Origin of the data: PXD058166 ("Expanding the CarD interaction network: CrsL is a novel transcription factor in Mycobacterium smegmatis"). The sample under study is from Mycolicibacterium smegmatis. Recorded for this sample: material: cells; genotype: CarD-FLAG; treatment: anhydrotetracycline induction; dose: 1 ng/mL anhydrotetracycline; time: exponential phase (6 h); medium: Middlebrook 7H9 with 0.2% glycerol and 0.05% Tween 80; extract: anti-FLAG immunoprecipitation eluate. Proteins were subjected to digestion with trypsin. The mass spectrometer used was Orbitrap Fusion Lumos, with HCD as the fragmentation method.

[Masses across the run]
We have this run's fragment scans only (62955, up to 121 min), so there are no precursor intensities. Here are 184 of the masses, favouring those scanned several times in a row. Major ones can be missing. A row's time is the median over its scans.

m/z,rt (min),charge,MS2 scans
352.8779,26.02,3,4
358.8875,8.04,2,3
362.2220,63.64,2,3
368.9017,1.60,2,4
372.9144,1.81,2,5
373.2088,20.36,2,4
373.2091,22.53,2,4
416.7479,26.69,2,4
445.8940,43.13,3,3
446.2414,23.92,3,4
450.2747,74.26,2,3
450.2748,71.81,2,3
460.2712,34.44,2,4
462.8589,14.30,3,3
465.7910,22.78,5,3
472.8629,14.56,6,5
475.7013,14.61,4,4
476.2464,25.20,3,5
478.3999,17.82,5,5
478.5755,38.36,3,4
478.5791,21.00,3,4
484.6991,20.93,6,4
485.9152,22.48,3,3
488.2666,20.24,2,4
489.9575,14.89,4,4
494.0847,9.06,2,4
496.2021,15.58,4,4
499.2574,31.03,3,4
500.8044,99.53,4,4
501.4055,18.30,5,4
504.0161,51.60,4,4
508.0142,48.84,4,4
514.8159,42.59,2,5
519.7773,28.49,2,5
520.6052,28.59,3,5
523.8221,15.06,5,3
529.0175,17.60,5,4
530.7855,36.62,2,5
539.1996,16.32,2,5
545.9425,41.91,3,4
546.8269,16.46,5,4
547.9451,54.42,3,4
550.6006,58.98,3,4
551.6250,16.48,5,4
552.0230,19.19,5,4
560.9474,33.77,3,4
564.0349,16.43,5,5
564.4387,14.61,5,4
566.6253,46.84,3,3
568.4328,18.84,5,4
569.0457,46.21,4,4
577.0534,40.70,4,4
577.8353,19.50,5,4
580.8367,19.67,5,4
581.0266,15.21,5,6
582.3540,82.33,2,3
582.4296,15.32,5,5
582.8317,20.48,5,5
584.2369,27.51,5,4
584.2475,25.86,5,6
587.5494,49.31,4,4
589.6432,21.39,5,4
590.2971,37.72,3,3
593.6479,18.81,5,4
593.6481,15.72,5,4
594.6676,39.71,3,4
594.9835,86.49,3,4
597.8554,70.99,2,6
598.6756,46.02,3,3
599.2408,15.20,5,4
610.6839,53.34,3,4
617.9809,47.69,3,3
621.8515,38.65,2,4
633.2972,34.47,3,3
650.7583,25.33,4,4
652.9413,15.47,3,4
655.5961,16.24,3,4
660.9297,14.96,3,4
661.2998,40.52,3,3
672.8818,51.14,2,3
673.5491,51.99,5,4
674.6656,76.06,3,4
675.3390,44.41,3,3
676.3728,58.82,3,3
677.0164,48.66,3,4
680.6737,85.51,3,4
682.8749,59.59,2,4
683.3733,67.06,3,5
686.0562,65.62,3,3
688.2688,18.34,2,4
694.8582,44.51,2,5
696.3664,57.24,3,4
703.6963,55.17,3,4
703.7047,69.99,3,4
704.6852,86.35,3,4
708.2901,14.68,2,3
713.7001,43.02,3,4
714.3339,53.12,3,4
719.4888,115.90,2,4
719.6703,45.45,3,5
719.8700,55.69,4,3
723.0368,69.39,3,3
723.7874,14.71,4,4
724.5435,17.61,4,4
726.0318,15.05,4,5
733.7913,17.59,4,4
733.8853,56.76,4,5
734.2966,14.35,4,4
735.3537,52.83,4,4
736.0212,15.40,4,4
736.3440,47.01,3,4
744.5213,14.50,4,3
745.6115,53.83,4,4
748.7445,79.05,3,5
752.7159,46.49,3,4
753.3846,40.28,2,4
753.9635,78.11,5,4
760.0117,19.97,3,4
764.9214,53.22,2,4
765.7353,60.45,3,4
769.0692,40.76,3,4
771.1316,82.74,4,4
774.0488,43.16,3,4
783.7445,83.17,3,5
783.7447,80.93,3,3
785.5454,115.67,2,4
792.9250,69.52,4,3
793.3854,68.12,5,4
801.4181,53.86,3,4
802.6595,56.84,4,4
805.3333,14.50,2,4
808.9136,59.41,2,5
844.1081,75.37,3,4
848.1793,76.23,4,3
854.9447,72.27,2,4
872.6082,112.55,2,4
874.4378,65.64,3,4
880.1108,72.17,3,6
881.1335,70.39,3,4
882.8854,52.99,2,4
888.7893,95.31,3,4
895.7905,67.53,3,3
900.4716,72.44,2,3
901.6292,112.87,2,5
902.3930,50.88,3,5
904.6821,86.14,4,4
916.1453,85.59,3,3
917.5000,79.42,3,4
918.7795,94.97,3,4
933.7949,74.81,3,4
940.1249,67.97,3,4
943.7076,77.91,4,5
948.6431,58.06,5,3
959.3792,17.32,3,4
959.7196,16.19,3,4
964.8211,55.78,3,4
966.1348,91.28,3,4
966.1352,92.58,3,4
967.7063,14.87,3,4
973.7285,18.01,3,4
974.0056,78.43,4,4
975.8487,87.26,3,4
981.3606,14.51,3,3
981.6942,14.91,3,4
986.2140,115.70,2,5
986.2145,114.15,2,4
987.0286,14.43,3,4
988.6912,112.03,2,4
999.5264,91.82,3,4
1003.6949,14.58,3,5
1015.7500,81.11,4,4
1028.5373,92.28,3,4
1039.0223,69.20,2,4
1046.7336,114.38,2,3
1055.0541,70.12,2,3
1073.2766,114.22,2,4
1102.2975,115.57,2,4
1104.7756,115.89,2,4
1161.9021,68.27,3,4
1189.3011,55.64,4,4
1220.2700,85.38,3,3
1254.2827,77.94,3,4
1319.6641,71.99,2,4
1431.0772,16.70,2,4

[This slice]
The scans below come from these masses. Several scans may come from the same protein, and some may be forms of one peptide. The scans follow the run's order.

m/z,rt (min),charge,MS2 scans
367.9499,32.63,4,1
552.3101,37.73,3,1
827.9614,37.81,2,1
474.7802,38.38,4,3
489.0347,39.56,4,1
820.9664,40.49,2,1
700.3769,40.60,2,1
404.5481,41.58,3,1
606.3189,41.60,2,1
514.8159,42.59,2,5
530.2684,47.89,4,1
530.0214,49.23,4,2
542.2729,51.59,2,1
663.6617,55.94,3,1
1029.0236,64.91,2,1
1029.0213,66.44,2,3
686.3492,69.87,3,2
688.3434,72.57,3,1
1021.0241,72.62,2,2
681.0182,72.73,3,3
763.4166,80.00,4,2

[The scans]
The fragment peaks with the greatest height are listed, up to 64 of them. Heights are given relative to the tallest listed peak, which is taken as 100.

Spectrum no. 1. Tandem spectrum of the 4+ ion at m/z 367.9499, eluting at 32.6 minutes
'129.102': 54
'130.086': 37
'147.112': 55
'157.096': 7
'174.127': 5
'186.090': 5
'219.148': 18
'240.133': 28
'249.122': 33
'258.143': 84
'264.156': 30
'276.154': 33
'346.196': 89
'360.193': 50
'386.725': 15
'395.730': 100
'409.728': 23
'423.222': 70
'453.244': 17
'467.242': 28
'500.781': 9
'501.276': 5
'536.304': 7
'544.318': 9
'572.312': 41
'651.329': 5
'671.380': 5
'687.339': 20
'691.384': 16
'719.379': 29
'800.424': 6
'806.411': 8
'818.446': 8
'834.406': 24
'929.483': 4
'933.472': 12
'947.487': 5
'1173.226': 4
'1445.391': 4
First choice: TRKGEFVDLFEK
Posterior probability: 99%
Next best: none in contention
Protein: UvrABC system protein A (uvrA, A0QYW4)
Fragment matches:
'129.102': 54 (y1-H2O)
'130.086': 37 (y1-NH3)
'147.112': 55 (y1)
'157.096': 7 (n/a)
'174.127': 5 (n/a)
'186.090': 5 (n/a)
'219.148': 18 (n/a)
'240.133': 28 (n/a)
'249.122': 33 (n/a)
'258.143': 84 (y2-H2O)
'264.156': 30 (n/a)
'276.154': 33 (y2)
'346.196': 89 (n/a)
'360.193': 50 (b6^2)
'386.725': 15 (n/a)
'395.730': 100 (n/a)
'409.728': 23 (b7^2)
'423.222': 70 (y3)
'453.244': 17 (n/a)
'467.242': 28 (b8^2)
'500.781': 9 (n/a)
'501.276': 5 (n/a)
'536.304': 7 (y4)
'544.318': 9 (a5)
'572.312': 41 (b5)
'651.329': 5 (y5)
'671.380': 5 (n/a)
'687.339': 20 (n/a)
'691.384': 16 (a6)
'719.379': 29 (b6)
'800.424': 6 (n/a)
'806.411': 8 (n/a)
'818.446': 8 (b7)
'834.406': 24 (n/a)
'929.483': 4 (n/a)
'933.472': 12 (b8)
'947.487': 5 (n/a)
'1173.226': 4 (n/a)
'1445.391': 4 (n/a)

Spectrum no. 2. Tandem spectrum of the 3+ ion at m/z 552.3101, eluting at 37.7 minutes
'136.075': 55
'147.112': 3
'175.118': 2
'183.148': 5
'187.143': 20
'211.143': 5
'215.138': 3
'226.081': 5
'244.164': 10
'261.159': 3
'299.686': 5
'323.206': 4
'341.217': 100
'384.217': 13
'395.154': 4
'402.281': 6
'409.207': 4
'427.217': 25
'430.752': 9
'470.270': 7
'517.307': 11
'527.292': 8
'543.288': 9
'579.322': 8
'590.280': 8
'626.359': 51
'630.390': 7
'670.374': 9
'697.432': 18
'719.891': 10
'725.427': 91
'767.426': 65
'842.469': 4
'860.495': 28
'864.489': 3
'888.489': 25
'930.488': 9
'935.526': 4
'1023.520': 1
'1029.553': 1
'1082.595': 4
First choice: VRVDGVVYPLTDPPK
Posterior probability: 99%
Next best: none in contention
Protein: UvrABC system protein A (uvrA, A0QYW4)
Fragment matches:
'136.075': 55 (imm(Y))
'147.112': 3 (y1)
'175.118': 2 (n/a)
'183.148': 5 (internal-PL-CO)
'187.143': 20 (n/a)
'211.143': 5 (internal-PL)
'215.138': 3 (n/a)
'226.081': 5 (n/a)
'244.164': 10 (y2)
'261.159': 3 (n/a)
'299.686': 5 (n/a)
'323.206': 4 (y3-H2O)
'341.217': 100 (y3)
'384.217': 13 (y7^2)
'395.154': 4 (n/a)
'402.281': 6 (n/a)
'409.207': 4 (n/a)
'427.217': 25 (internal-PLTD)
'430.752': 9 (n/a)
'470.270': 7 (b4)
'517.307': 11 (n/a)
'527.292': 8 (b5)
'543.288': 9 (n/a)
'579.322': 8 (n/a)
'590.280': 8 (n/a)
'626.359': 51 (b6)
'630.390': 7 (n/a)
'670.374': 9 (y6)
'697.432': 18 (a7)
'719.891': 10 (n/a)
'725.427': 91 (b7)
'767.426': 65 (y7)
'842.469': 4 (n/a)
'860.495': 28 (a8)
'864.489': 3 (n/a)
'888.489': 25 (b8)
'930.488': 9 (y8)
'935.526': 4 (n/a)
'1023.520': 1 (n/a)
'1029.553': 1 (y9)
'1082.595': 4 (n/a)
Another precursor seems to contribute: TLNNKFASFIDKVR (3+, m/z 551.64): 175.118 (y1), 215.138 (b2), 402.281 (y3), 517.307 (y4), 630.390 (y5), 864.489 (y7), 935.526 (y8), 1023.520 (b9), 1082.595 (y9)

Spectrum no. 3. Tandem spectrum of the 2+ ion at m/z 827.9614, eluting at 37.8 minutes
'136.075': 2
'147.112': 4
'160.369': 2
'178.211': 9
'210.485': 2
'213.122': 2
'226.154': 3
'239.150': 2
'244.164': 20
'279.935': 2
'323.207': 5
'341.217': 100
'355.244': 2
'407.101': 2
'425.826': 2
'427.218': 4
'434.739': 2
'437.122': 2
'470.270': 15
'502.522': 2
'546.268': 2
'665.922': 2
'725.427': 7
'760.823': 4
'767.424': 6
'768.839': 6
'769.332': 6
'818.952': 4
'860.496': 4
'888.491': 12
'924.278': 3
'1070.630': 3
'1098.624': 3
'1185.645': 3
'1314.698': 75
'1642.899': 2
The same neutral mass as scan 2, in a different charge state and at about the same time. Shared peaks include scan 2's b4, b7, b8, y1, y2, y3 and y7.
First choice: VRVDGVVYPLTDPPK
Posterior probability: 99%
Next best: none in contention
Protein: UvrABC system protein A (uvrA, A0QYW4)
Fragment matches:
'136.075': 2 (imm(Y))
'147.112': 4 (y1)
'160.369': 2 (n/a)
'178.211': 9 (n/a)
'210.485': 2 (n/a)
'213.122': 2 (n/a)
'226.154': 3 (y2-H2O)
'239.150': 2 (b2-NH3)
'244.164': 20 (y2)
'279.935': 2 (n/a)
'323.207': 5 (y3-H2O)
'341.217': 100 (y3)
'355.244': 2 (b3)
'407.101': 2 (n/a)
'425.826': 2 (n/a)
'427.218': 4 (internal-PLTD)
'434.739': 2 (n/a)
'437.122': 2 (n/a)
'470.270': 15 (b4)
'502.522': 2 (n/a)
'546.268': 2 (n/a)
'665.922': 2 (n/a)
'725.427': 7 (b7)
'760.823': 4 (n/a)
'767.424': 6 (y7)
'768.839': 6 (n/a)
'769.332': 6 (n/a)
'818.952': 4 (prec-H2O^2)
'860.496': 4 (a8)
'888.491': 12 (b8)
'924.278': 3 (n/a)
'1070.630': 3 (a10)
'1098.624': 3 (b10)
'1185.645': 3 (y11)
'1314.698': 75 (b12)
'1642.899': 2 (n/a)

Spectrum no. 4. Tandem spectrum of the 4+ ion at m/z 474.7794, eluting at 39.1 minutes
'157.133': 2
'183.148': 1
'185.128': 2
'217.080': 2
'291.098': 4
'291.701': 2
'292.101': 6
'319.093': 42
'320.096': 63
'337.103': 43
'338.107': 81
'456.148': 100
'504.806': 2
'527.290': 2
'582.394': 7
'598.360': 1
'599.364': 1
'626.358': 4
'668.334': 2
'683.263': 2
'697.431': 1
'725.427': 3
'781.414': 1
Against scan 2, the neutral mass is about 241.18 Da heavier. The peaks in common include that scan's b5, b6 and b7. Shifted by that mass, divided by the ion's charge: scan 2's y3 to 582.394 (y5 here), y7^2 to 504.806 (y9^2 here).
First choice: VRVDGVVYPLTDPPKLK
Posterior probability: 90%
Next best: none in contention
Protein: UvrABC system protein A (uvrA, A0QYW4)
Fragment matches:
'157.133': 2 (n/a)
'183.148': 1 (n/a)
'185.128': 2 (n/a)
'217.080': 2 (n/a)
'291.098': 4 (n/a)
'291.701': 2 (y5^2)
'292.101': 6 (n/a)
'319.093': 42 (n/a)
'320.096': 63 (n/a)
'337.103': 43 (n/a)
'338.107': 81 (n/a)
'456.148': 100 (n/a)
'504.806': 2 (y9^2)
'527.290': 2 (b5)
'582.394': 7 (y5)
'598.360': 1 (a6)
'599.364': 1 (n/a)
'626.358': 4 (b6)
'668.334': 2 (n/a)
'683.263': 2 (n/a)
'697.431': 1 (a7)
'725.427': 3 (b7)
'781.414': 1 (n/a)

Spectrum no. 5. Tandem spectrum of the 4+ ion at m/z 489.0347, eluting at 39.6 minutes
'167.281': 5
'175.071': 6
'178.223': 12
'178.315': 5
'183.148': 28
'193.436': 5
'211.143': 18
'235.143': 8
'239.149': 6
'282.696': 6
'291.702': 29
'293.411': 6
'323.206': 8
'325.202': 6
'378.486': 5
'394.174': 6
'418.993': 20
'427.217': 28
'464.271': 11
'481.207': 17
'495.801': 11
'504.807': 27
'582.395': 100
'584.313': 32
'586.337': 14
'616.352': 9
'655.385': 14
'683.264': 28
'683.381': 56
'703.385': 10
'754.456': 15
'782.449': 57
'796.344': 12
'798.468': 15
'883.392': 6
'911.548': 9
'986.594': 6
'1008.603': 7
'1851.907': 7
First choice: none found

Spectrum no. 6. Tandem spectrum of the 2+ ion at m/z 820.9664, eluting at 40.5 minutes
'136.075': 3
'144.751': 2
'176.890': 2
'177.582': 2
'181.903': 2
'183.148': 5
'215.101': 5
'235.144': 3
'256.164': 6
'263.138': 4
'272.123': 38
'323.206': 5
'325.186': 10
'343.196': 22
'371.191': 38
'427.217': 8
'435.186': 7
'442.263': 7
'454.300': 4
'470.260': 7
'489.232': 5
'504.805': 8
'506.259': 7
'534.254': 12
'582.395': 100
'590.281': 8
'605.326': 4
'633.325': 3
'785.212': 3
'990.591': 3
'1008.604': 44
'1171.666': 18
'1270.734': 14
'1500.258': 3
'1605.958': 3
Relative to scan 4, this peptide measures about 255.17 Da lighter. Recurring here: that scan's y5 and y9^2. Moved by the same mass: scan 4's b5 to 272.123 (b3 here), b6 to 371.191 (b4 here), b7 to 470.260 (b5 here).
First choice: VDGVVYPLTDPPKLK
Posterior probability: 90%
Next best: none in contention
Protein: UvrABC system protein A (uvrA, A0QYW4)
Fragment matches:
'136.075': 3 (imm(Y))
'144.751': 2 (n/a)
'176.890': 2 (n/a)
'177.582': 2 (n/a)
'181.903': 2 (n/a)
'183.148': 5 (n/a)
'215.101': 5 (b2)
'235.144': 3 (internal-VY-CO)
'256.164': 6 (internal-GVV)
'263.138': 4 (internal-VY)
'272.123': 38 (b3)
'323.206': 5 (internal-PPK)
'325.186': 10 (n/a)
'343.196': 22 (a4)
'371.191': 38 (b4)
'427.217': 8 (internal-PLTD)
'435.186': 7 (n/a)
'442.263': 7 (a5)
'454.300': 4 (n/a)
'470.260': 7 (b5)
'489.232': 5 (n/a)
'504.805': 8 (y9^2)
'506.259': 7 (n/a)
'534.254': 12 (n/a)
'582.395': 100 (y5)
'590.281': 8 (n/a)
'605.326': 4 (a6)
'633.325': 3 (b6)
'785.212': 3 (n/a)
'990.591': 3 (y9-H2O)
'1008.604': 44 (y9)
'1171.666': 18 (y10)
'1270.734': 14 (y11)
'1500.258': 3 (n/a)
'1605.958': 3 (n/a)

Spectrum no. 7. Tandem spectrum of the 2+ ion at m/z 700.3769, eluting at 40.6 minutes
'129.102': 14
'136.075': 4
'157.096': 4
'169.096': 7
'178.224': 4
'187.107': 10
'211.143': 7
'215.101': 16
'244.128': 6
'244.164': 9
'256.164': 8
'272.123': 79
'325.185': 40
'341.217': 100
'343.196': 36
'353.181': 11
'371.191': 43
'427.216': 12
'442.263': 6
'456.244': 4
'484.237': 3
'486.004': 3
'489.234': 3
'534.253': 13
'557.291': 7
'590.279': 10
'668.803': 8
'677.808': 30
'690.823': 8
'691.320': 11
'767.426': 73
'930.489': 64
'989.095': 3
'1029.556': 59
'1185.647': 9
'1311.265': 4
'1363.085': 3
Relative to scan 6, this peptide measures about 241.18 Da lighter. The peaks in common include that scan's b2, b3 and b4. Shifted by that mass: that scan's y5 to 341.217 (y3 here), y9 to 767.426 (y7 here), y10 to 930.489 (y8 here), y11 to 1029.556 (y9 here).
First choice: VDGVVYPLTDPPK
Posterior probability: 99%
Next best: none in contention
Protein: UvrABC system protein A (uvrA, A0QYW4)
Fragment matches:
'129.102': 14 (y1-H2O)
'136.075': 4 (imm(Y))
'157.096': 4 (internal-GV)
'169.096': 7 (n/a)
'178.224': 4 (n/a)
'187.107': 10 (a2)
'211.143': 7 (internal-PL)
'215.101': 16 (b2)
'244.128': 6 (a3)
'244.164': 9 (y2)
'256.164': 8 (internal-GVV)
'272.123': 79 (b3)
'325.185': 40 (n/a)
'341.217': 100 (y3)
'343.196': 36 (a4)
'353.181': 11 (b4-H2O)
'371.191': 43 (b4)
'427.216': 12 (internal-PLTD)
'442.263': 6 (n/a)
'456.244': 4 (y4)
'484.237': 3 (n/a)
'486.004': 3 (n/a)
'489.234': 3 (n/a)
'534.253': 13 (n/a)
'557.291': 7 (y5)
'590.279': 10 (n/a)
'668.803': 8 (n/a)
'677.808': 30 (n/a)
'690.823': 8 (n/a)
'691.320': 11 (n/a)
'767.426': 73 (y7)
'930.489': 64 (y8)
'989.095': 3 (n/a)
'1029.556': 59 (y9)
'1185.647': 9 (y11)
'1311.265': 4 (n/a)
'1363.085': 3 (n/a)

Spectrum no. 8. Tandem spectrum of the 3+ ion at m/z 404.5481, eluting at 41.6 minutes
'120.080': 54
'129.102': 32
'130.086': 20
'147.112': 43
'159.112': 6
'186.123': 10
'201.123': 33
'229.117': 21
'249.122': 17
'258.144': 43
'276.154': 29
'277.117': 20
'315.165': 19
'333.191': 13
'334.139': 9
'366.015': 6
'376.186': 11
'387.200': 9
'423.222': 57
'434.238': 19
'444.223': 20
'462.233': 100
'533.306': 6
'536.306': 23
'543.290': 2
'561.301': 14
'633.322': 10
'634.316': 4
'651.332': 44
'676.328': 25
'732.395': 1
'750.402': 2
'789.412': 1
Compared with scan 1, the neutral mass is about 257.15 Da lighter. Shared peaks include that scan's y1, y2, y3, y4 and y5. Moved by the same mass: scan 1's b5 to 315.165 (b3 here), b6 to 462.233 (b4 here), b7 to 561.301 (b5 here), b8 to 676.328 (b6 here).
First choice: KGEFVDLFEK
Posterior probability: 99%
Next best: none in contention
Protein: UvrABC system protein A (uvrA, A0QYW4)
Fragment matches:
'120.080': 54 (imm(F))
'129.102': 32 (y1-H2O)
'130.086': 20 (y1-NH3)
'147.112': 43 (y1)
'159.112': 6 (n/a)
'186.123': 10 (b2)
'201.123': 33 (internal-DL-CO)
'229.117': 21 (internal-DL)
'249.122': 17 (internal-EF-CO)
'258.144': 43 (y2-H2O)
'276.154': 29 (y2)
'277.117': 20 (internal-EF)
'315.165': 19 (b3)
'333.191': 13 (n/a)
'334.139': 9 (internal-GEF)
'366.015': 6 (n/a)
'376.186': 11 (internal-EFV)
'387.200': 9 (n/a)
'423.222': 57 (y3)
'434.238': 19 (a4)
'444.223': 20 (b4-H2O)
'462.233': 100 (b4)
'533.306': 6 (a5)
'536.306': 23 (y4)
'543.290': 2 (b5-H2O)
'561.301': 14 (b5)
'633.322': 10 (y5-H2O)
'634.316': 4 (n/a)
'651.332': 44 (y5)
'676.328': 25 (b6)
'732.395': 1 (y6-H2O)
'750.402': 2 (y6)
'789.412': 1 (b7)

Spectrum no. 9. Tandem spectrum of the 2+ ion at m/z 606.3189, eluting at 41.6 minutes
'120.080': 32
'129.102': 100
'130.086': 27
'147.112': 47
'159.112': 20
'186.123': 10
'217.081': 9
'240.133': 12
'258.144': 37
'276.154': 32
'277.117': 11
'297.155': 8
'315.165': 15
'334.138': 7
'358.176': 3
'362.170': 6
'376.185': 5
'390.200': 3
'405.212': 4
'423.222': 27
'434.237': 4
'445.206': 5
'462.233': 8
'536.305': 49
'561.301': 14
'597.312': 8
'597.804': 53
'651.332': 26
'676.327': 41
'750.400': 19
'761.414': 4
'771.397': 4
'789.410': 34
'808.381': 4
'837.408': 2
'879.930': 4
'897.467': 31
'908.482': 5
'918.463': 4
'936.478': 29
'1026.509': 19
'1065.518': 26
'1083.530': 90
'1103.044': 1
The same neutral mass as scan 8, at another charge and at about the same time. The peaks in common include that scan's b6, b7, y1, y2, y3, y4, y5 and y6.
First choice: KGEFVDLFEK
Posterior probability: 99%
Next best: none in contention
Protein: UvrABC system protein A (uvrA, A0QYW4)
Fragment matches:
'120.080': 32 (imm(F))
'129.102': 100 (y1-H2O)
'130.086': 27 (y1-NH3)
'147.112': 47 (y1)
'159.112': 20 (n/a)
'186.123': 10 (b2)
'217.081': 9 (n/a)
'240.133': 12 (n/a)
'258.144': 37 (y2-H2O)
'276.154': 32 (y2)
'277.117': 11 (internal-EF)
'297.155': 8 (b3-H2O)
'315.165': 15 (b3)
'334.138': 7 (internal-GEF)
'358.176': 3 (internal-EFV-H2O)
'362.170': 6 (internal-FVD)
'376.185': 5 (internal-EFV)
'390.200': 3 (internal-LFE)
'405.212': 4 (y3-H2O)
'423.222': 27 (y3)
'434.237': 4 (a4)
'445.206': 5 (b4-NH3)
'462.233': 8 (b4)
'536.305': 49 (y4)
'561.301': 14 (b5)
'597.312': 8 (prec-H2O^2)
'597.804': 53 (prec-NH3^2)
'651.332': 26 (y5)
'676.327': 41 (b6)
'750.400': 19 (y6)
'761.414': 4 (a7)
'771.397': 4 (b7-H2O)
'789.410': 34 (b7)
'808.381': 4 (n/a)
'837.408': 2 (n/a)
'879.930': 4 (n/a)
'897.467': 31 (y7)
'908.482': 5 (a8)
'918.463': 4 (b8-H2O)
'936.478': 29 (b8)
'1026.509': 19 (y8)
'1065.518': 26 (b9)
'1083.530': 90 (y9)
'1103.044': 1 (n/a)

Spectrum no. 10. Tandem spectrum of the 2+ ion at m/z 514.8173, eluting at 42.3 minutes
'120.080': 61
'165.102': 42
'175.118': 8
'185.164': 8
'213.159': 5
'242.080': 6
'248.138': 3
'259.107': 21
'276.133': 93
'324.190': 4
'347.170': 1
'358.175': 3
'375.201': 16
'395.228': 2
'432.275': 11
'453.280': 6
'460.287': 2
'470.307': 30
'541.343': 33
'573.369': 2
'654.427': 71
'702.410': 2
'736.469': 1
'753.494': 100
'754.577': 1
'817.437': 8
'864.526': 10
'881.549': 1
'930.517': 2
First choice: FQVLAPVVR
Posterior probability: 99%
Next best: none in contention
Protein: UvrABC system protein A (uvrA, A0QYW4)
Fragment matches:
'120.080': 61 (imm(F))
'165.102': 42 (n/a)
'175.118': 8 (y1)
'185.164': 8 (n/a)
'213.159': 5 (n/a)
'242.080': 6 (n/a)
'248.138': 3 (a2)
'259.107': 21 (b2-NH3)
'276.133': 93 (b2)
'324.190': 4 (n/a)
'347.170': 1 (n/a)
'358.175': 3 (b3-NH3)
'375.201': 16 (b3)
'395.228': 2 (n/a)
'432.275': 11 (n/a)
'453.280': 6 (y4-NH3)
'460.287': 2 (n/a)
'470.307': 30 (y4)
'541.343': 33 (y5)
'573.369': 2 (n/a)
'654.427': 71 (y6)
'702.410': 2 (n/a)
'736.469': 1 (y7-NH3)
'753.494': 100 (y7)
'754.577': 1 (n/a)
'817.437': 8 (n/a)
'864.526': 10 (y8-NH3)
'881.549': 1 (y8)
'930.517': 2 (n/a)
Another precursor seems to contribute: VLDELTLAR (2+, m/z 515.30): 213.159 (b2), 460.287 (y4), 573.369 (y5), 702.410 (y6), 817.437 (y7), 930.517 (y8)

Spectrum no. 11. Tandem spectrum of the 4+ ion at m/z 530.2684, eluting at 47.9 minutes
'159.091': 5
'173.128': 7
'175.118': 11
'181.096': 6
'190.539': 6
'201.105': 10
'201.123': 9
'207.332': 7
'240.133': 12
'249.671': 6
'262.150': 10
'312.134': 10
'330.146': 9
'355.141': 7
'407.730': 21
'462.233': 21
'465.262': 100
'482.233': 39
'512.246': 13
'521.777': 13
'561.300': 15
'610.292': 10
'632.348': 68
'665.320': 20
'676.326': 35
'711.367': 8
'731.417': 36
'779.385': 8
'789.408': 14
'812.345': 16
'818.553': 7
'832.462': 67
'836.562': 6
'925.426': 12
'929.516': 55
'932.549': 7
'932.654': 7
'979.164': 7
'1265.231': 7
Compared with scan 9, this peptide measures about 906.42 Da heavier. Shared peaks include scan 9's b4, b5, b6 and b7.
First choice: KGEFVDLFEKLN[Deamidated]SQGYSR
Posterior probability: 98%
Next best: none in contention
Protein: UvrABC system protein A (uvrA, A0QYW4)
Fragment matches:
'159.091': 5 (n/a)
'173.128': 7 (n/a)
'175.118': 11 (y1)
'181.096': 6 (n/a)
'190.539': 6 (n/a)
'201.105': 10 (n/a)
'201.123': 9 (n/a)
'207.332': 7 (n/a)
'240.133': 12 (n/a)
'249.671': 6 (n/a)
'262.150': 10 (y2)
'312.134': 10 (n/a)
'330.146': 9 (n/a)
'355.141': 7 (n/a)
'407.730': 21 (n/a)
'462.233': 21 (b4)
'465.262': 100 (n/a)
'482.233': 39 (y4)
'512.246': 13 (n/a)
'521.777': 13 (n/a)
'561.300': 15 (b5)
'610.292': 10 (y5)
'632.348': 68 (n/a)
'665.320': 20 (y11^2)
'676.326': 35 (b6)
'711.367': 8 (b12^2)
'731.417': 36 (n/a)
'779.385': 8 (y13^2)
'789.408': 14 (b7)
'812.345': 16 (y7)
'818.553': 7 (n/a)
'832.462': 67 (n/a)
'836.562': 6 (n/a)
'925.426': 12 (y8)
'929.516': 55 (n/a)
'932.549': 7 (n/a)
'932.654': 7 (n/a)
'979.164': 7 (n/a)
'1265.231': 7 (n/a)

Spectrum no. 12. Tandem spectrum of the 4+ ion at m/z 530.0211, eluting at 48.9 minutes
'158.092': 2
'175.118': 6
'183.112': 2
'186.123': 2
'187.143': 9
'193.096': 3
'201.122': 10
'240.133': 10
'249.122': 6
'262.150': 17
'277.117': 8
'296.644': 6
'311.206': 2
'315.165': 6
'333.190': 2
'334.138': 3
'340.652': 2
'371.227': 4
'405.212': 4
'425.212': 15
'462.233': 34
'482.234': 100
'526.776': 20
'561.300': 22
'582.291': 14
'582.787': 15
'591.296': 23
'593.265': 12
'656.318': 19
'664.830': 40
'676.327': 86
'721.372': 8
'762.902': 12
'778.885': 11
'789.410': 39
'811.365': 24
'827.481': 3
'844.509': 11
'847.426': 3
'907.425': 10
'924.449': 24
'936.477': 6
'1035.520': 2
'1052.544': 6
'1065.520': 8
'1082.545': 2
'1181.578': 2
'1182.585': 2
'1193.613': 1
Compared with scan 11, this peptide measures about 0.99 Da lighter. The peaks in common include scan 11's b4, b5, b6, b7, y1, y2 and y4. Moved by the same mass, divided by the ion's charge: scan 11's y7 to 811.365, y8 to 924.449, y11^2 to 664.830, y13^2 to 778.885.
First choice: KGEFVDLFEKLNSQGYSR
Posterior probability: 99%
Next best: none in contention
Protein: UvrABC system protein A (uvrA, A0QYW4)
Fragment matches:
'158.092': 2 (y1-NH3)
'175.118': 6 (y1)
'183.112': 2 (n/a)
'186.123': 2 (b2)
'187.143': 9 (n/a)
'193.096': 3 (n/a)
'201.122': 10 (n/a)
'240.133': 10 (n/a)
'249.122': 6 (internal-EF-CO)
'262.150': 17 (y2)
'277.117': 8 (internal-EF)
'296.644': 6 (y5-H2O^2)
'311.206': 2 (n/a)
'315.165': 6 (b3)
'333.190': 2 (n/a)
'334.138': 3 (internal-GEF)
'340.652': 2 (y6-NH3^2)
'371.227': 4 (internal-EKL)
'405.212': 4 (internal-FEK)
'425.212': 15 (y3)
'462.233': 34 (b4)
'482.234': 100 (y4)
'526.776': 20 (y9^2)
'561.300': 22 (b5)
'582.291': 14 (y10-H2O^2)
'582.787': 15 (y10-NH3^2)
'591.296': 23 (y10^2)
'593.265': 12 (y5-NH3)
'656.318': 19 (y11-NH3^2)
'664.830': 40 (y11^2)
'676.327': 86 (b6)
'721.372': 8 (y12^2)
'762.902': 12 (n/a)
'778.885': 11 (y13^2)
'789.410': 39 (b7)
'811.365': 24 (y7)
'827.481': 3 (n/a)
'844.509': 11 (n/a)
'847.426': 3 (n/a)
'907.425': 10 (y8-NH3)
'924.449': 24 (y8)
'936.477': 6 (b8)
'1035.520': 2 (y9-NH3)
'1052.544': 6 (y9)
'1065.520': 8 (b9)
'1082.545': 2 (n/a)
'1181.578': 2 (y10)
'1182.585': 2 (y10 13C)
'1193.613': 1 (b10)

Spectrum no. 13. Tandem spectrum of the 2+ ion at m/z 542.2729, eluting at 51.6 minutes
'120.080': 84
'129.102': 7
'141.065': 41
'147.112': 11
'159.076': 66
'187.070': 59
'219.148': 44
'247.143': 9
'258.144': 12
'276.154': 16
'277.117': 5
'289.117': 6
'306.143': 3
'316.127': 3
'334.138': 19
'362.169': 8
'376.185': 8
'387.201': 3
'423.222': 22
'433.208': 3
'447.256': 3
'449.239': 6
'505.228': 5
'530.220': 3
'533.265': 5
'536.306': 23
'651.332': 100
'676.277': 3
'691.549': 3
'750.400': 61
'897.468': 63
Compared with scan 8, the neutral mass is about 128.09 Da lighter. The peaks in common include scan 8's y1, y2, y3, y4, y5 and y6. Shifted by that mass: scan 8's b3 to 187.070 (b2 here), b4 to 334.138 (b3 here), b5 to 433.208 (b4 here).
First choice: GEFVDLFEK
Posterior probability: 99%
Next best: none in contention
Protein: UvrABC system protein A (uvrA, A0QYW4)
Fragment matches:
'120.080': 84 (imm(F))
'129.102': 7 (y1-H2O)
'141.065': 41 (n/a)
'147.112': 11 (y1)
'159.076': 66 (a2)
'187.070': 59 (b2)
'219.148': 44 (internal-FV-CO)
'247.143': 9 (internal-FV)
'258.144': 12 (y2-H2O)
'276.154': 16 (y2)
'277.117': 5 (internal-EF)
'289.117': 6 (n/a)
'306.143': 3 (a3)
'316.127': 3 (b3-H2O)
'334.138': 19 (b3)
'362.169': 8 (internal-FVD)
'376.185': 8 (internal-EFV)
'387.201': 3 (n/a)
'423.222': 22 (y3)
'433.208': 3 (b4)
'447.256': 3 (n/a)
'449.239': 6 (y7^2)
'505.228': 5 (internal-DLFE)
'530.220': 3 (b5-H2O)
'533.265': 5 (prec-H2O^2)
'536.306': 23 (y4)
'651.332': 100 (y5)
'676.277': 3 (n/a)
'691.549': 3 (n/a)
'750.400': 61 (y6)
'897.468': 63 (y7)

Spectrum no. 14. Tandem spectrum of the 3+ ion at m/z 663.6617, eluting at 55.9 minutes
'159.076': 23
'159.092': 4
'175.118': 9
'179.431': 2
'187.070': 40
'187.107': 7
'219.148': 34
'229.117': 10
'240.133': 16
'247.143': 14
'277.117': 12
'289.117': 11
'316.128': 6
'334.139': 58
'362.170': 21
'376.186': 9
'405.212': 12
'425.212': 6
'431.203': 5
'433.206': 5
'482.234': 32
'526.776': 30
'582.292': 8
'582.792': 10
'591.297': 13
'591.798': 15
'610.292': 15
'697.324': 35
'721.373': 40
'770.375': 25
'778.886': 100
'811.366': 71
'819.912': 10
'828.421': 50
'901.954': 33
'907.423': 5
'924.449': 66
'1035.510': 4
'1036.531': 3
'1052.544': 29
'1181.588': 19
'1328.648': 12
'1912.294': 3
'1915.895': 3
Against scan 12, this peptide measures about 128.09 Da lighter. The peaks in common include scan 12's y7, y8, y9, y9^2, y10, y10^2, y12^2 and y13^2. Shifted by that mass: scan 12's b3 to 187.070 (b2 here), b4 to 334.139 (b3 here), b5 to 433.206 (b4 here).
First choice: GEFVDLFEKLNSQGYSR
Posterior probability: 99%
Next best: none in contention
Protein: UvrABC system protein A (uvrA, A0QYW4)
Fragment matches:
'159.076': 23 (a2)
'159.092': 4 (n/a)
'175.118': 9 (y1)
'179.431': 2 (n/a)
'187.070': 40 (b2)
'187.107': 7 (n/a)
'219.148': 34 (internal-FV-CO)
'229.117': 10 (internal-DL)
'240.133': 16 (n/a)
'247.143': 14 (internal-FV)
'277.117': 12 (internal-EF)
'289.117': 11 (n/a)
'316.128': 6 (b3-H2O)
'334.139': 58 (b3)
'362.170': 21 (internal-FVD)
'376.186': 9 (internal-EFV)
'405.212': 12 (a4)
'425.212': 6 (y3)
'431.203': 5 (n/a)
'433.206': 5 (b4)
'482.234': 32 (y4)
'526.776': 30 (y9^2)
'582.292': 8 (y10-H2O^2)
'582.792': 10 (y10-H2O^2 13C)
'591.297': 13 (y10^2)
'591.798': 15 (y10^2 13C)
'610.292': 15 (y5)
'697.324': 35 (y6)
'721.373': 40 (y12^2)
'770.375': 25 (y13-NH3^2)
'778.886': 100 (y13^2)
'811.366': 71 (y7)
'819.912': 10 (y14-NH3^2)
'828.421': 50 (y14^2)
'901.954': 33 (y15^2)
'907.423': 5 (y8-NH3)
'924.449': 66 (y8)
'1035.510': 4 (y9-NH3)
'1036.531': 3 (n/a)
'1052.544': 29 (y9)
'1181.588': 19 (y10)
'1328.648': 12 (y11)
'1912.294': 3 (n/a)
'1915.895': 3 (n/a)

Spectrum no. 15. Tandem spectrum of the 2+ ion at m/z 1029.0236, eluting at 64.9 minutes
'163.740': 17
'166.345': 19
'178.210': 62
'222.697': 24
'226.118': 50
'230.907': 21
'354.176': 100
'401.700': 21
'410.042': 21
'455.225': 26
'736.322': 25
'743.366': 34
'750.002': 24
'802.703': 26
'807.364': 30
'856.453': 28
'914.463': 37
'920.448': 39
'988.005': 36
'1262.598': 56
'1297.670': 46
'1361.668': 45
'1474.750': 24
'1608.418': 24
First choice: QTPQQIVDQVLAM[Oxidation]DEGLR
Posterior probability: 90%
Next best: none in contention
Protein: UvrABC system protein A (uvrA, A0QYW4)
Fragment matches:
'163.740': 17 (n/a)
'166.345': 19 (n/a)
'178.210': 62 (n/a)
'222.697': 24 (n/a)
'226.118': 50 (n/a)
'230.907': 21 (n/a)
'354.176': 100 (internal-PQQ)
'401.700': 21 (n/a)
'410.042': 21 (n/a)
'455.225': 26 (b4)
'736.322': 25 (y6)
'743.366': 34 (y7-CH4SO)
'750.002': 24 (n/a)
'802.703': 26 (n/a)
'807.364': 30 (y7)
'856.453': 28 (y8-CH4SO)
'914.463': 37 (y16^2)
'920.448': 39 (y8)
'988.005': 36 (n/a)
'1262.598': 56 (y11)
'1297.670': 46 (y12-CH4SO)
'1361.668': 45 (y12)
'1474.750': 24 (y13)
'1608.418': 24 (n/a)

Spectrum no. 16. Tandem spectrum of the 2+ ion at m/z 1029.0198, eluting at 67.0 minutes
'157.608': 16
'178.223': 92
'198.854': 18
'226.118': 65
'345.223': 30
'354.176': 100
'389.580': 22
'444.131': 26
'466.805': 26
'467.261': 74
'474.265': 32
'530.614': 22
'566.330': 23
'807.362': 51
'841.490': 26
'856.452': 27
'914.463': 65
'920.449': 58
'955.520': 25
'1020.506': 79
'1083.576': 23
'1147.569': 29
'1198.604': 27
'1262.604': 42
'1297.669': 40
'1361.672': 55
Same precursor as scan 15, but 2 min later. Shared peaks include that scan's y7, y8, y11, y12 and y16^2.
First choice: QTPQQIVDQVLAM[Oxidation]DEGLR
Posterior probability: 90%
Next best: none in contention
Protein: UvrABC system protein A (uvrA, A0QYW4)
Fragment matches:
'157.608': 16 (n/a)
'178.223': 92 (n/a)
'198.854': 18 (n/a)
'226.118': 65 (internal-PQ)
'345.223': 30 (y3)
'354.176': 100 (internal-PQQ)
'389.580': 22 (n/a)
'444.131': 26 (n/a)
'466.805': 26 (n/a)
'467.261': 74 (internal-PQQI)
'474.265': 32 (y4)
'530.614': 22 (n/a)
'566.330': 23 (internal-PQQIV)
'807.362': 51 (y7)
'841.490': 26 (n/a)
'856.452': 27 (y8-CH4SO)
'914.463': 65 (y16^2)
'920.449': 58 (y8)
'955.520': 25 (y9-CH4SO)
'1020.506': 79 (prec-NH3^2)
'1083.576': 23 (y10-CH4SO)
'1147.569': 29 (y10)
'1198.604': 27 (y11-CH4SO)
'1262.604': 42 (y11)
'1297.669': 40 (y12-CH4SO)
'1361.672': 55 (y12)

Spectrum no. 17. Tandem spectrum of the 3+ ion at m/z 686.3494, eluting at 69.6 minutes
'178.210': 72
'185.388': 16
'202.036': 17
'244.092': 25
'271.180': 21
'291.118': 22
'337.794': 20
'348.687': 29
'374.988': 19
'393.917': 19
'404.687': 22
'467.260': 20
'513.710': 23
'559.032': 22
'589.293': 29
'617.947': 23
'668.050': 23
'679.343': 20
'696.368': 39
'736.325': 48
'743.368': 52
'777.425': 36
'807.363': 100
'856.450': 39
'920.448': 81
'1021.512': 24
Same neutral mass as scan 15, at another charge, but 5 min later. Shared peaks include scan 15's y6, y7 and y8.
First choice: QTPQQIVDQVLAM[Oxidation]DEGLR
Posterior probability: 90%
Next best: none in contention
Protein: UvrABC system protein A (uvrA, A0QYW4)
Fragment matches:
'178.210': 72 (n/a)
'185.388': 16 (n/a)
'202.036': 17 (n/a)
'244.092': 25 (internal-DQ)
'271.180': 21 (n/a)
'291.118': 22 (n/a)
'337.794': 20 (n/a)
'348.687': 29 (n/a)
'374.988': 19 (n/a)
'393.917': 19 (n/a)
'404.687': 22 (n/a)
'467.260': 20 (internal-PQQI)
'513.710': 23 (n/a)
'559.032': 22 (n/a)
'589.293': 29 (y5)
'617.947': 23 (n/a)
'668.050': 23 (n/a)
'679.343': 20 (b6-NH3)
'696.368': 39 (b6)
'736.325': 48 (y6)
'743.368': 52 (y7-CH4SO)
'777.425': 36 (b7-H2O)
'807.363': 100 (y7)
'856.450': 39 (y8-CH4SO)
'920.448': 81 (y8)
'1021.512': 24 (n/a)

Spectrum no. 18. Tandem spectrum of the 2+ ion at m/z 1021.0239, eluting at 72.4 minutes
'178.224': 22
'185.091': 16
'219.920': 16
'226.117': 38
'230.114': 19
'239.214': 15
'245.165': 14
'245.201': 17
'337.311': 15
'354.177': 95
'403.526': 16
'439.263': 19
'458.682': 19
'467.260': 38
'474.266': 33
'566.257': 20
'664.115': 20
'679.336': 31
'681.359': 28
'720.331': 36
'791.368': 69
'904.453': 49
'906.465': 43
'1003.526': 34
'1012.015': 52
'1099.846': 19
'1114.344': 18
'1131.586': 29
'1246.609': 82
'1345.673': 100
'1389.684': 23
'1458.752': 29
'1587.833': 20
Against scan 16, this peptide measures about 15.99 Da lighter. The peaks in common include scan 16's y4. Shifted by that mass: scan 16's y7 to 791.368, y8 to 904.453, y10 to 1131.586, y11 to 1246.609, y12 to 1345.673.
First choice: QTPQQIVDQVLAMDEGLR
Posterior probability: 99%
Next best: none in contention
Protein: UvrABC system protein A (uvrA, A0QYW4)
Fragment matches:
'178.224': 22 (n/a)
'185.091': 16 (n/a)
'219.920': 16 (n/a)
'226.117': 38 (internal-PQ)
'230.114': 19 (b2)
'239.214': 15 (n/a)
'245.165': 14 (n/a)
'245.201': 17 (n/a)
'337.311': 15 (n/a)
'354.177': 95 (internal-PQQ)
'403.526': 16 (n/a)
'439.263': 19 (n/a)
'458.682': 19 (n/a)
'467.260': 38 (internal-PQQI)
'474.266': 33 (y4)
'566.257': 20 (b5-NH3)
'664.115': 20 (n/a)
'679.336': 31 (b6-NH3)
'681.359': 28 (internal-PQQIVD)
'720.331': 36 (y6)
'791.368': 69 (y7)
'904.453': 49 (y8)
'906.465': 43 (y16^2)
'1003.526': 34 (y9)
'1012.015': 52 (prec-H2O^2)
'1099.846': 19 (n/a)
'1114.344': 18 (n/a)
'1131.586': 29 (y10)
'1246.609': 82 (y11)
'1345.673': 100 (y12)
'1389.684': 23 (n/a)
'1458.752': 29 (y13)
'1587.833': 20 (n/a)

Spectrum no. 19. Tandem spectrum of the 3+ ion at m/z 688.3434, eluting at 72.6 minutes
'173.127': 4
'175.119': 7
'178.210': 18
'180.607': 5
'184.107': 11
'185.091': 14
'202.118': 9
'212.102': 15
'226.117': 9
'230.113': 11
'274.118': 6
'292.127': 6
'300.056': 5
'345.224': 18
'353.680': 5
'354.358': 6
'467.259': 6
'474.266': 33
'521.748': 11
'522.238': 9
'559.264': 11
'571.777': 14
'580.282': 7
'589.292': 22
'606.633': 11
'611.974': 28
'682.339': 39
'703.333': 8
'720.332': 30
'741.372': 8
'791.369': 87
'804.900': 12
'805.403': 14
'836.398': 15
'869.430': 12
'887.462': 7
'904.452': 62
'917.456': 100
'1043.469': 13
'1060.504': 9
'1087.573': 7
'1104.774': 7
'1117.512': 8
Against scan 18, the neutral mass is about 21.98 Da heavier. Shared peaks include scan 18's b2, y4, y6, y7 and y8. Shifted by that mass, divided by the ion's charge: scan 18's y16^2 to 917.456.
First choice: QTPQQIVDQVLAMDEGLR plus a sodium ion in place of a proton (+21.982 Da), site not determined
Posterior probability: 90%
Next best: none in contention
Protein: UvrABC system protein A (uvrA, A0QYW4)
Fragment matches:
'173.127': 4 (n/a)
'175.119': 7 (y1)
'178.210': 18 (n/a)
'180.607': 5 (n/a)
'184.107': 11 (n/a)
'185.091': 14 (n/a)
'202.118': 9 (a2)
'212.102': 15 (b2-H2O)
'226.117': 9 (internal-PQ)
'230.113': 11 (b2)
'274.118': 6 (n/a)
'292.127': 6 (n/a)
'300.056': 5 (n/a)
'345.224': 18 (y3)
'353.680': 5 (n/a)
'354.358': 6 (n/a)
'467.259': 6 (internal-PQQI)
'474.266': 33 (y4)
'521.748': 11 (n/a)
'522.238': 9 (n/a)
'559.264': 11 (n/a)
'571.777': 14 (n/a)
'580.282': 7 (n/a)
'589.292': 22 (y5)
'606.633': 11 (n/a)
'611.974': 28 (y16^3)
'682.339': 39 (prec-H2O^3)
'703.333': 8 (internal-PQQIVD[Cation:Na])
'720.332': 30 (y6)
'741.372': 8 (n/a)
'791.369': 87 (y7)
'804.900': 12 (y14^2)
'805.403': 14 (y14^2 13C)
'836.398': 15 (n/a)
'869.430': 12 (n/a)
'887.462': 7 (n/a)
'904.452': 62 (y8)
'917.456': 100 (y16^2)
'1043.469': 13 (b9-NH3)
'1060.504': 9 (b9)
'1087.573': 7 (n/a)
'1104.774': 7 (n/a)
'1117.512': 8 (n/a)

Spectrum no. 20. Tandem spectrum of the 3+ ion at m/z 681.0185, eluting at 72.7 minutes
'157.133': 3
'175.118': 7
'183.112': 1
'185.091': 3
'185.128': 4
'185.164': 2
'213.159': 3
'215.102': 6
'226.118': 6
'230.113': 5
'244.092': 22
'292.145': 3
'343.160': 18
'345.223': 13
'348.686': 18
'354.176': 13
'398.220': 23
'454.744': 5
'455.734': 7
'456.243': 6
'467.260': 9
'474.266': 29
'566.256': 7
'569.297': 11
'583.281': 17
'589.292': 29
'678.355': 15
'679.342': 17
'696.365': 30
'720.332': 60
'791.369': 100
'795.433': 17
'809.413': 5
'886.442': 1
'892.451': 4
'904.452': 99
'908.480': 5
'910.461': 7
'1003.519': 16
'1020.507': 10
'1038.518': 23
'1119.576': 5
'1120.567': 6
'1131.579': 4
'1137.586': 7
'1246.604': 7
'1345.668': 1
Same neutral mass as scan 18, in a different charge state and at about the same time. Recurring here: that scan's y4, y6, y7, y8, y9, y10, y11 and y12.
First choice: QTPQQIVDQVLAMDEGLR
Posterior probability: 99%
Next best: none in contention
Protein: UvrABC system protein A (uvrA, A0QYW4)
Fragment matches:
'157.133': 3 (internal-LA-CO)
'175.118': 7 (y1)
'183.112': 1 (n/a)
'185.091': 3 (n/a)
'185.128': 4 (internal-LA)
'185.164': 2 (internal-IV-CO)
'213.159': 3 (internal-IV)
'215.102': 6 (internal-VD)
'226.118': 6 (internal-PQ)
'230.113': 5 (b2)
'244.092': 22 (internal-DQ)
'292.145': 3 (n/a)
'343.160': 18 (internal-VDQ)
'345.223': 13 (y3)
'348.686': 18 (n/a)
'354.176': 13 (internal-PQQ)
'398.220': 23 (n/a)
'454.744': 5 (n/a)
'455.734': 7 (n/a)
'456.243': 6 (internal-QIVD)
'467.260': 9 (internal-PQQI)
'474.266': 29 (y4)
'566.256': 7 (b5-NH3)
'569.297': 11 (n/a)
'583.281': 17 (b5)
'589.292': 29 (y5)
'678.355': 15 (b6-H2O)
'679.342': 17 (b6-NH3)
'696.365': 30 (b6)
'720.332': 60 (y6)
'791.369': 100 (y7)
'795.433': 17 (b7)
'809.413': 5 (n/a)
'886.442': 1 (y8-H2O)
'892.451': 4 (b8-H2O)
'904.452': 99 (y8)
'908.480': 5 (n/a)
'910.461': 7 (b8)
'1003.519': 16 (y9)
'1020.507': 10 (b9-H2O)
'1038.518': 23 (b9)
'1119.576': 5 (b10-H2O)
'1120.567': 6 (b10-NH3)
'1131.579': 4 (y10)
'1137.586': 7 (b10)
'1246.604': 7 (y11)
'1345.668': 1 (y12)

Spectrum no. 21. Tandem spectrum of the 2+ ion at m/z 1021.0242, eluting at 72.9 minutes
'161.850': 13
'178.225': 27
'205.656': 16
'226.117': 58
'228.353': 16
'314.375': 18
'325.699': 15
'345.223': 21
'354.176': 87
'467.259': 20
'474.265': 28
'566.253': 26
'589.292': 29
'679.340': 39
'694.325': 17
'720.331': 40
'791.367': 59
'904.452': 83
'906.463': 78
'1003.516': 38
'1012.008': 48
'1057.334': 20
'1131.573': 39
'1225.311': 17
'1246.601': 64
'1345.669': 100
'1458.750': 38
The same neutral mass as scan 20, at another charge and at about the same time. Shared peaks include scan 20's y5, y6, y7, y8, y9, y10, y11 and y12.
First choice: QTPQQIVDQVLAMDEGLR
Posterior probability: 99%
Next best: none in contention
Protein: UvrABC system protein A (uvrA, A0QYW4)
Fragment matches:
'161.850': 13 (n/a)
'178.225': 27 (n/a)
'205.656': 16 (n/a)
'226.117': 58 (internal-PQ)
'228.353': 16 (n/a)
'314.375': 18 (n/a)
'325.699': 15 (n/a)
'345.223': 21 (y3)
'354.176': 87 (internal-PQQ)
'467.259': 20 (internal-PQQI)
'474.265': 28 (y4)
'566.253': 26 (b5-NH3)
'589.292': 29 (y5)
'679.340': 39 (b6-NH3)
'694.325': 17 (n/a)
'720.331': 40 (y6)
'791.367': 59 (y7)
'904.452': 83 (y8)
'906.463': 78 (y16^2)
'1003.516': 38 (y9)
'1012.008': 48 (prec-H2O^2)
'1057.334': 20 (n/a)
'1131.573': 39 (y10)
'1225.311': 17 (n/a)
'1246.601': 64 (y11)
'1345.669': 100 (y12)
'1458.750': 38 (y13)

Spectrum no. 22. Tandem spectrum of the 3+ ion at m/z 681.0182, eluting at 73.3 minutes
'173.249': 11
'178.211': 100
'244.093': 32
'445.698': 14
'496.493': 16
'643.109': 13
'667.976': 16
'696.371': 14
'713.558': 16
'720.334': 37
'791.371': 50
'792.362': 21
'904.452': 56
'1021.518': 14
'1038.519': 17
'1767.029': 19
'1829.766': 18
Same neutral mass as scan 18, at another charge. The peaks in common include that scan's y6, y7 and y8.
First choice: QTPQQIVDQVLAMDEGLR
Posterior probability: 90%
Next best: none in contention
Protein: UvrABC system protein A (uvrA, A0QYW4)
Fragment matches:
'173.249': 11 (n/a)
'178.211': 100 (n/a)
'244.093': 32 (n/a)
'445.698': 14 (n/a)
'496.493': 16 (n/a)
'643.109': 13 (n/a)
'667.976': 16 (n/a)
'696.371': 14 (b6)
'713.558': 16 (n/a)
'720.334': 37 (y6)
'791.371': 50 (y7)
'792.362': 21 (n/a)
'904.452': 56 (y8)
'1021.518': 14 (n/a)
'1038.519': 17 (b9)
'1767.029': 19 (n/a)
'1829.766': 18 (n/a)

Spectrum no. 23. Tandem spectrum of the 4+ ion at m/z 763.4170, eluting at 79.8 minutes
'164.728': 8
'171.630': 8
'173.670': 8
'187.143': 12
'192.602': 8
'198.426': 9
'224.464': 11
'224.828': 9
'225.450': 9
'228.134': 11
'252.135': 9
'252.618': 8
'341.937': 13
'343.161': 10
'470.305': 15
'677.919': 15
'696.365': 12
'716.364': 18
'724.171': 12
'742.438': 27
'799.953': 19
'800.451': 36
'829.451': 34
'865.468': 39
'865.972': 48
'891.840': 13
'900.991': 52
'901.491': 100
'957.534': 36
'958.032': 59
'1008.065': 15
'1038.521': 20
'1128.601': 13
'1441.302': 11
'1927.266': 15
First choice: QTPQQIVDQVLAMDEGLRFQVLAPVVR
Posterior probability: 90%
Next best: none in contention
Protein: UvrABC system protein A (uvrA, A0QYW4)
Fragment matches:
'164.728': 8 (n/a)
'171.630': 8 (n/a)
'173.670': 8 (n/a)
'187.143': 12 (n/a)
'192.602': 8 (n/a)
'198.426': 9 (n/a)
'224.464': 11 (n/a)
'224.828': 9 (n/a)
'225.450': 9 (n/a)
'228.134': 11 (n/a)
'252.135': 9 (n/a)
'252.618': 8 (n/a)
'341.937': 13 (n/a)
'343.161': 10 (internal-VDQ)
'470.305': 15 (y4)
'677.919': 15 (y12^2)
'696.365': 12 (b6)
'716.364': 18 (n/a)
'724.171': 12 (n/a)
'742.438': 27 (y13^2)
'799.953': 19 (y14^2)
'800.451': 36 (y14^2 13C)
'829.451': 34 (n/a)
'865.468': 39 (y15^2)
'865.972': 48 (y15^2 13C)
'891.840': 13 (n/a)
'900.991': 52 (y16^2)
'901.491': 100 (y16^2 13C)
'957.534': 36 (y17^2)
'958.032': 59 (y17^2 13C)
'1008.065': 15 (n/a)
'1038.521': 20 (b9)
'1128.601': 13 (y20^2)
'1441.302': 11 (n/a)
'1927.266': 15 (n/a)

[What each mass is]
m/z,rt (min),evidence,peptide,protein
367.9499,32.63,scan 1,TRKGEFVDLFEK,uvrA
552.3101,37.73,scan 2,VRVDGVVYPLTDPPK,uvrA
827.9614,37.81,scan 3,VRVDGVVYPLTDPPK,uvrA
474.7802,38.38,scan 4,VRVDGVVYPLTDPPKLK,uvrA
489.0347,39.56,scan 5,unassigned,-
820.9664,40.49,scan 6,VDGVVYPLTDPPKLK,uvrA
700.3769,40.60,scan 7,VDGVVYPLTDPPK,uvrA
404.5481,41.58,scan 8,KGEFVDLFEK,uvrA
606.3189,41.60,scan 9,KGEFVDLFEK,uvrA
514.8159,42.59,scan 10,FQVLAPVVR,uvrA
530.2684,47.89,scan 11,KGEFVDLFEKLN[Deamidated]SQGYSR,uvrA
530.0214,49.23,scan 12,KGEFVDLFEKLNSQGYSR,uvrA
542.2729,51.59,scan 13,GEFVDLFEK,uvrA
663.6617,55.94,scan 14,GEFVDLFEKLNSQGYSR,uvrA
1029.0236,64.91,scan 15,QTPQQIVDQVLAM[Oxidation]DEGLR,uvrA
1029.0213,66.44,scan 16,QTPQQIVDQVLAM[Oxidation]DEGLR,uvrA
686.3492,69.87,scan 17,QTPQQIVDQVLAM[Oxidation]DEGLR,uvrA
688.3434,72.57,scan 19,"QTPQQIVDQVLAMDEGLR, carrying a sodium ion in place of a proton (+21.982 Da) at an undetermined site",uvrA
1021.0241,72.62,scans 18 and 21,QTPQQIVDQVLAMDEGLR,uvrA
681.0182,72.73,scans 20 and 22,QTPQQIVDQVLAMDEGLR,uvrA
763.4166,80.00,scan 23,QTPQQIVDQVLAMDEGLRFQVLAPVVR,uvrA

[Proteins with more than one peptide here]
- Scans 1, 2, 3, 4, 6, 7, 8, 9, 10, 11, 12, 13, 14, 15, 16, 17, 18, 19, 20, 21, 22 and 23: 12 peptides of UvrABC system protein A (uvrA, A0QYW4). These scans cover residues 131-194 of its 964 residues.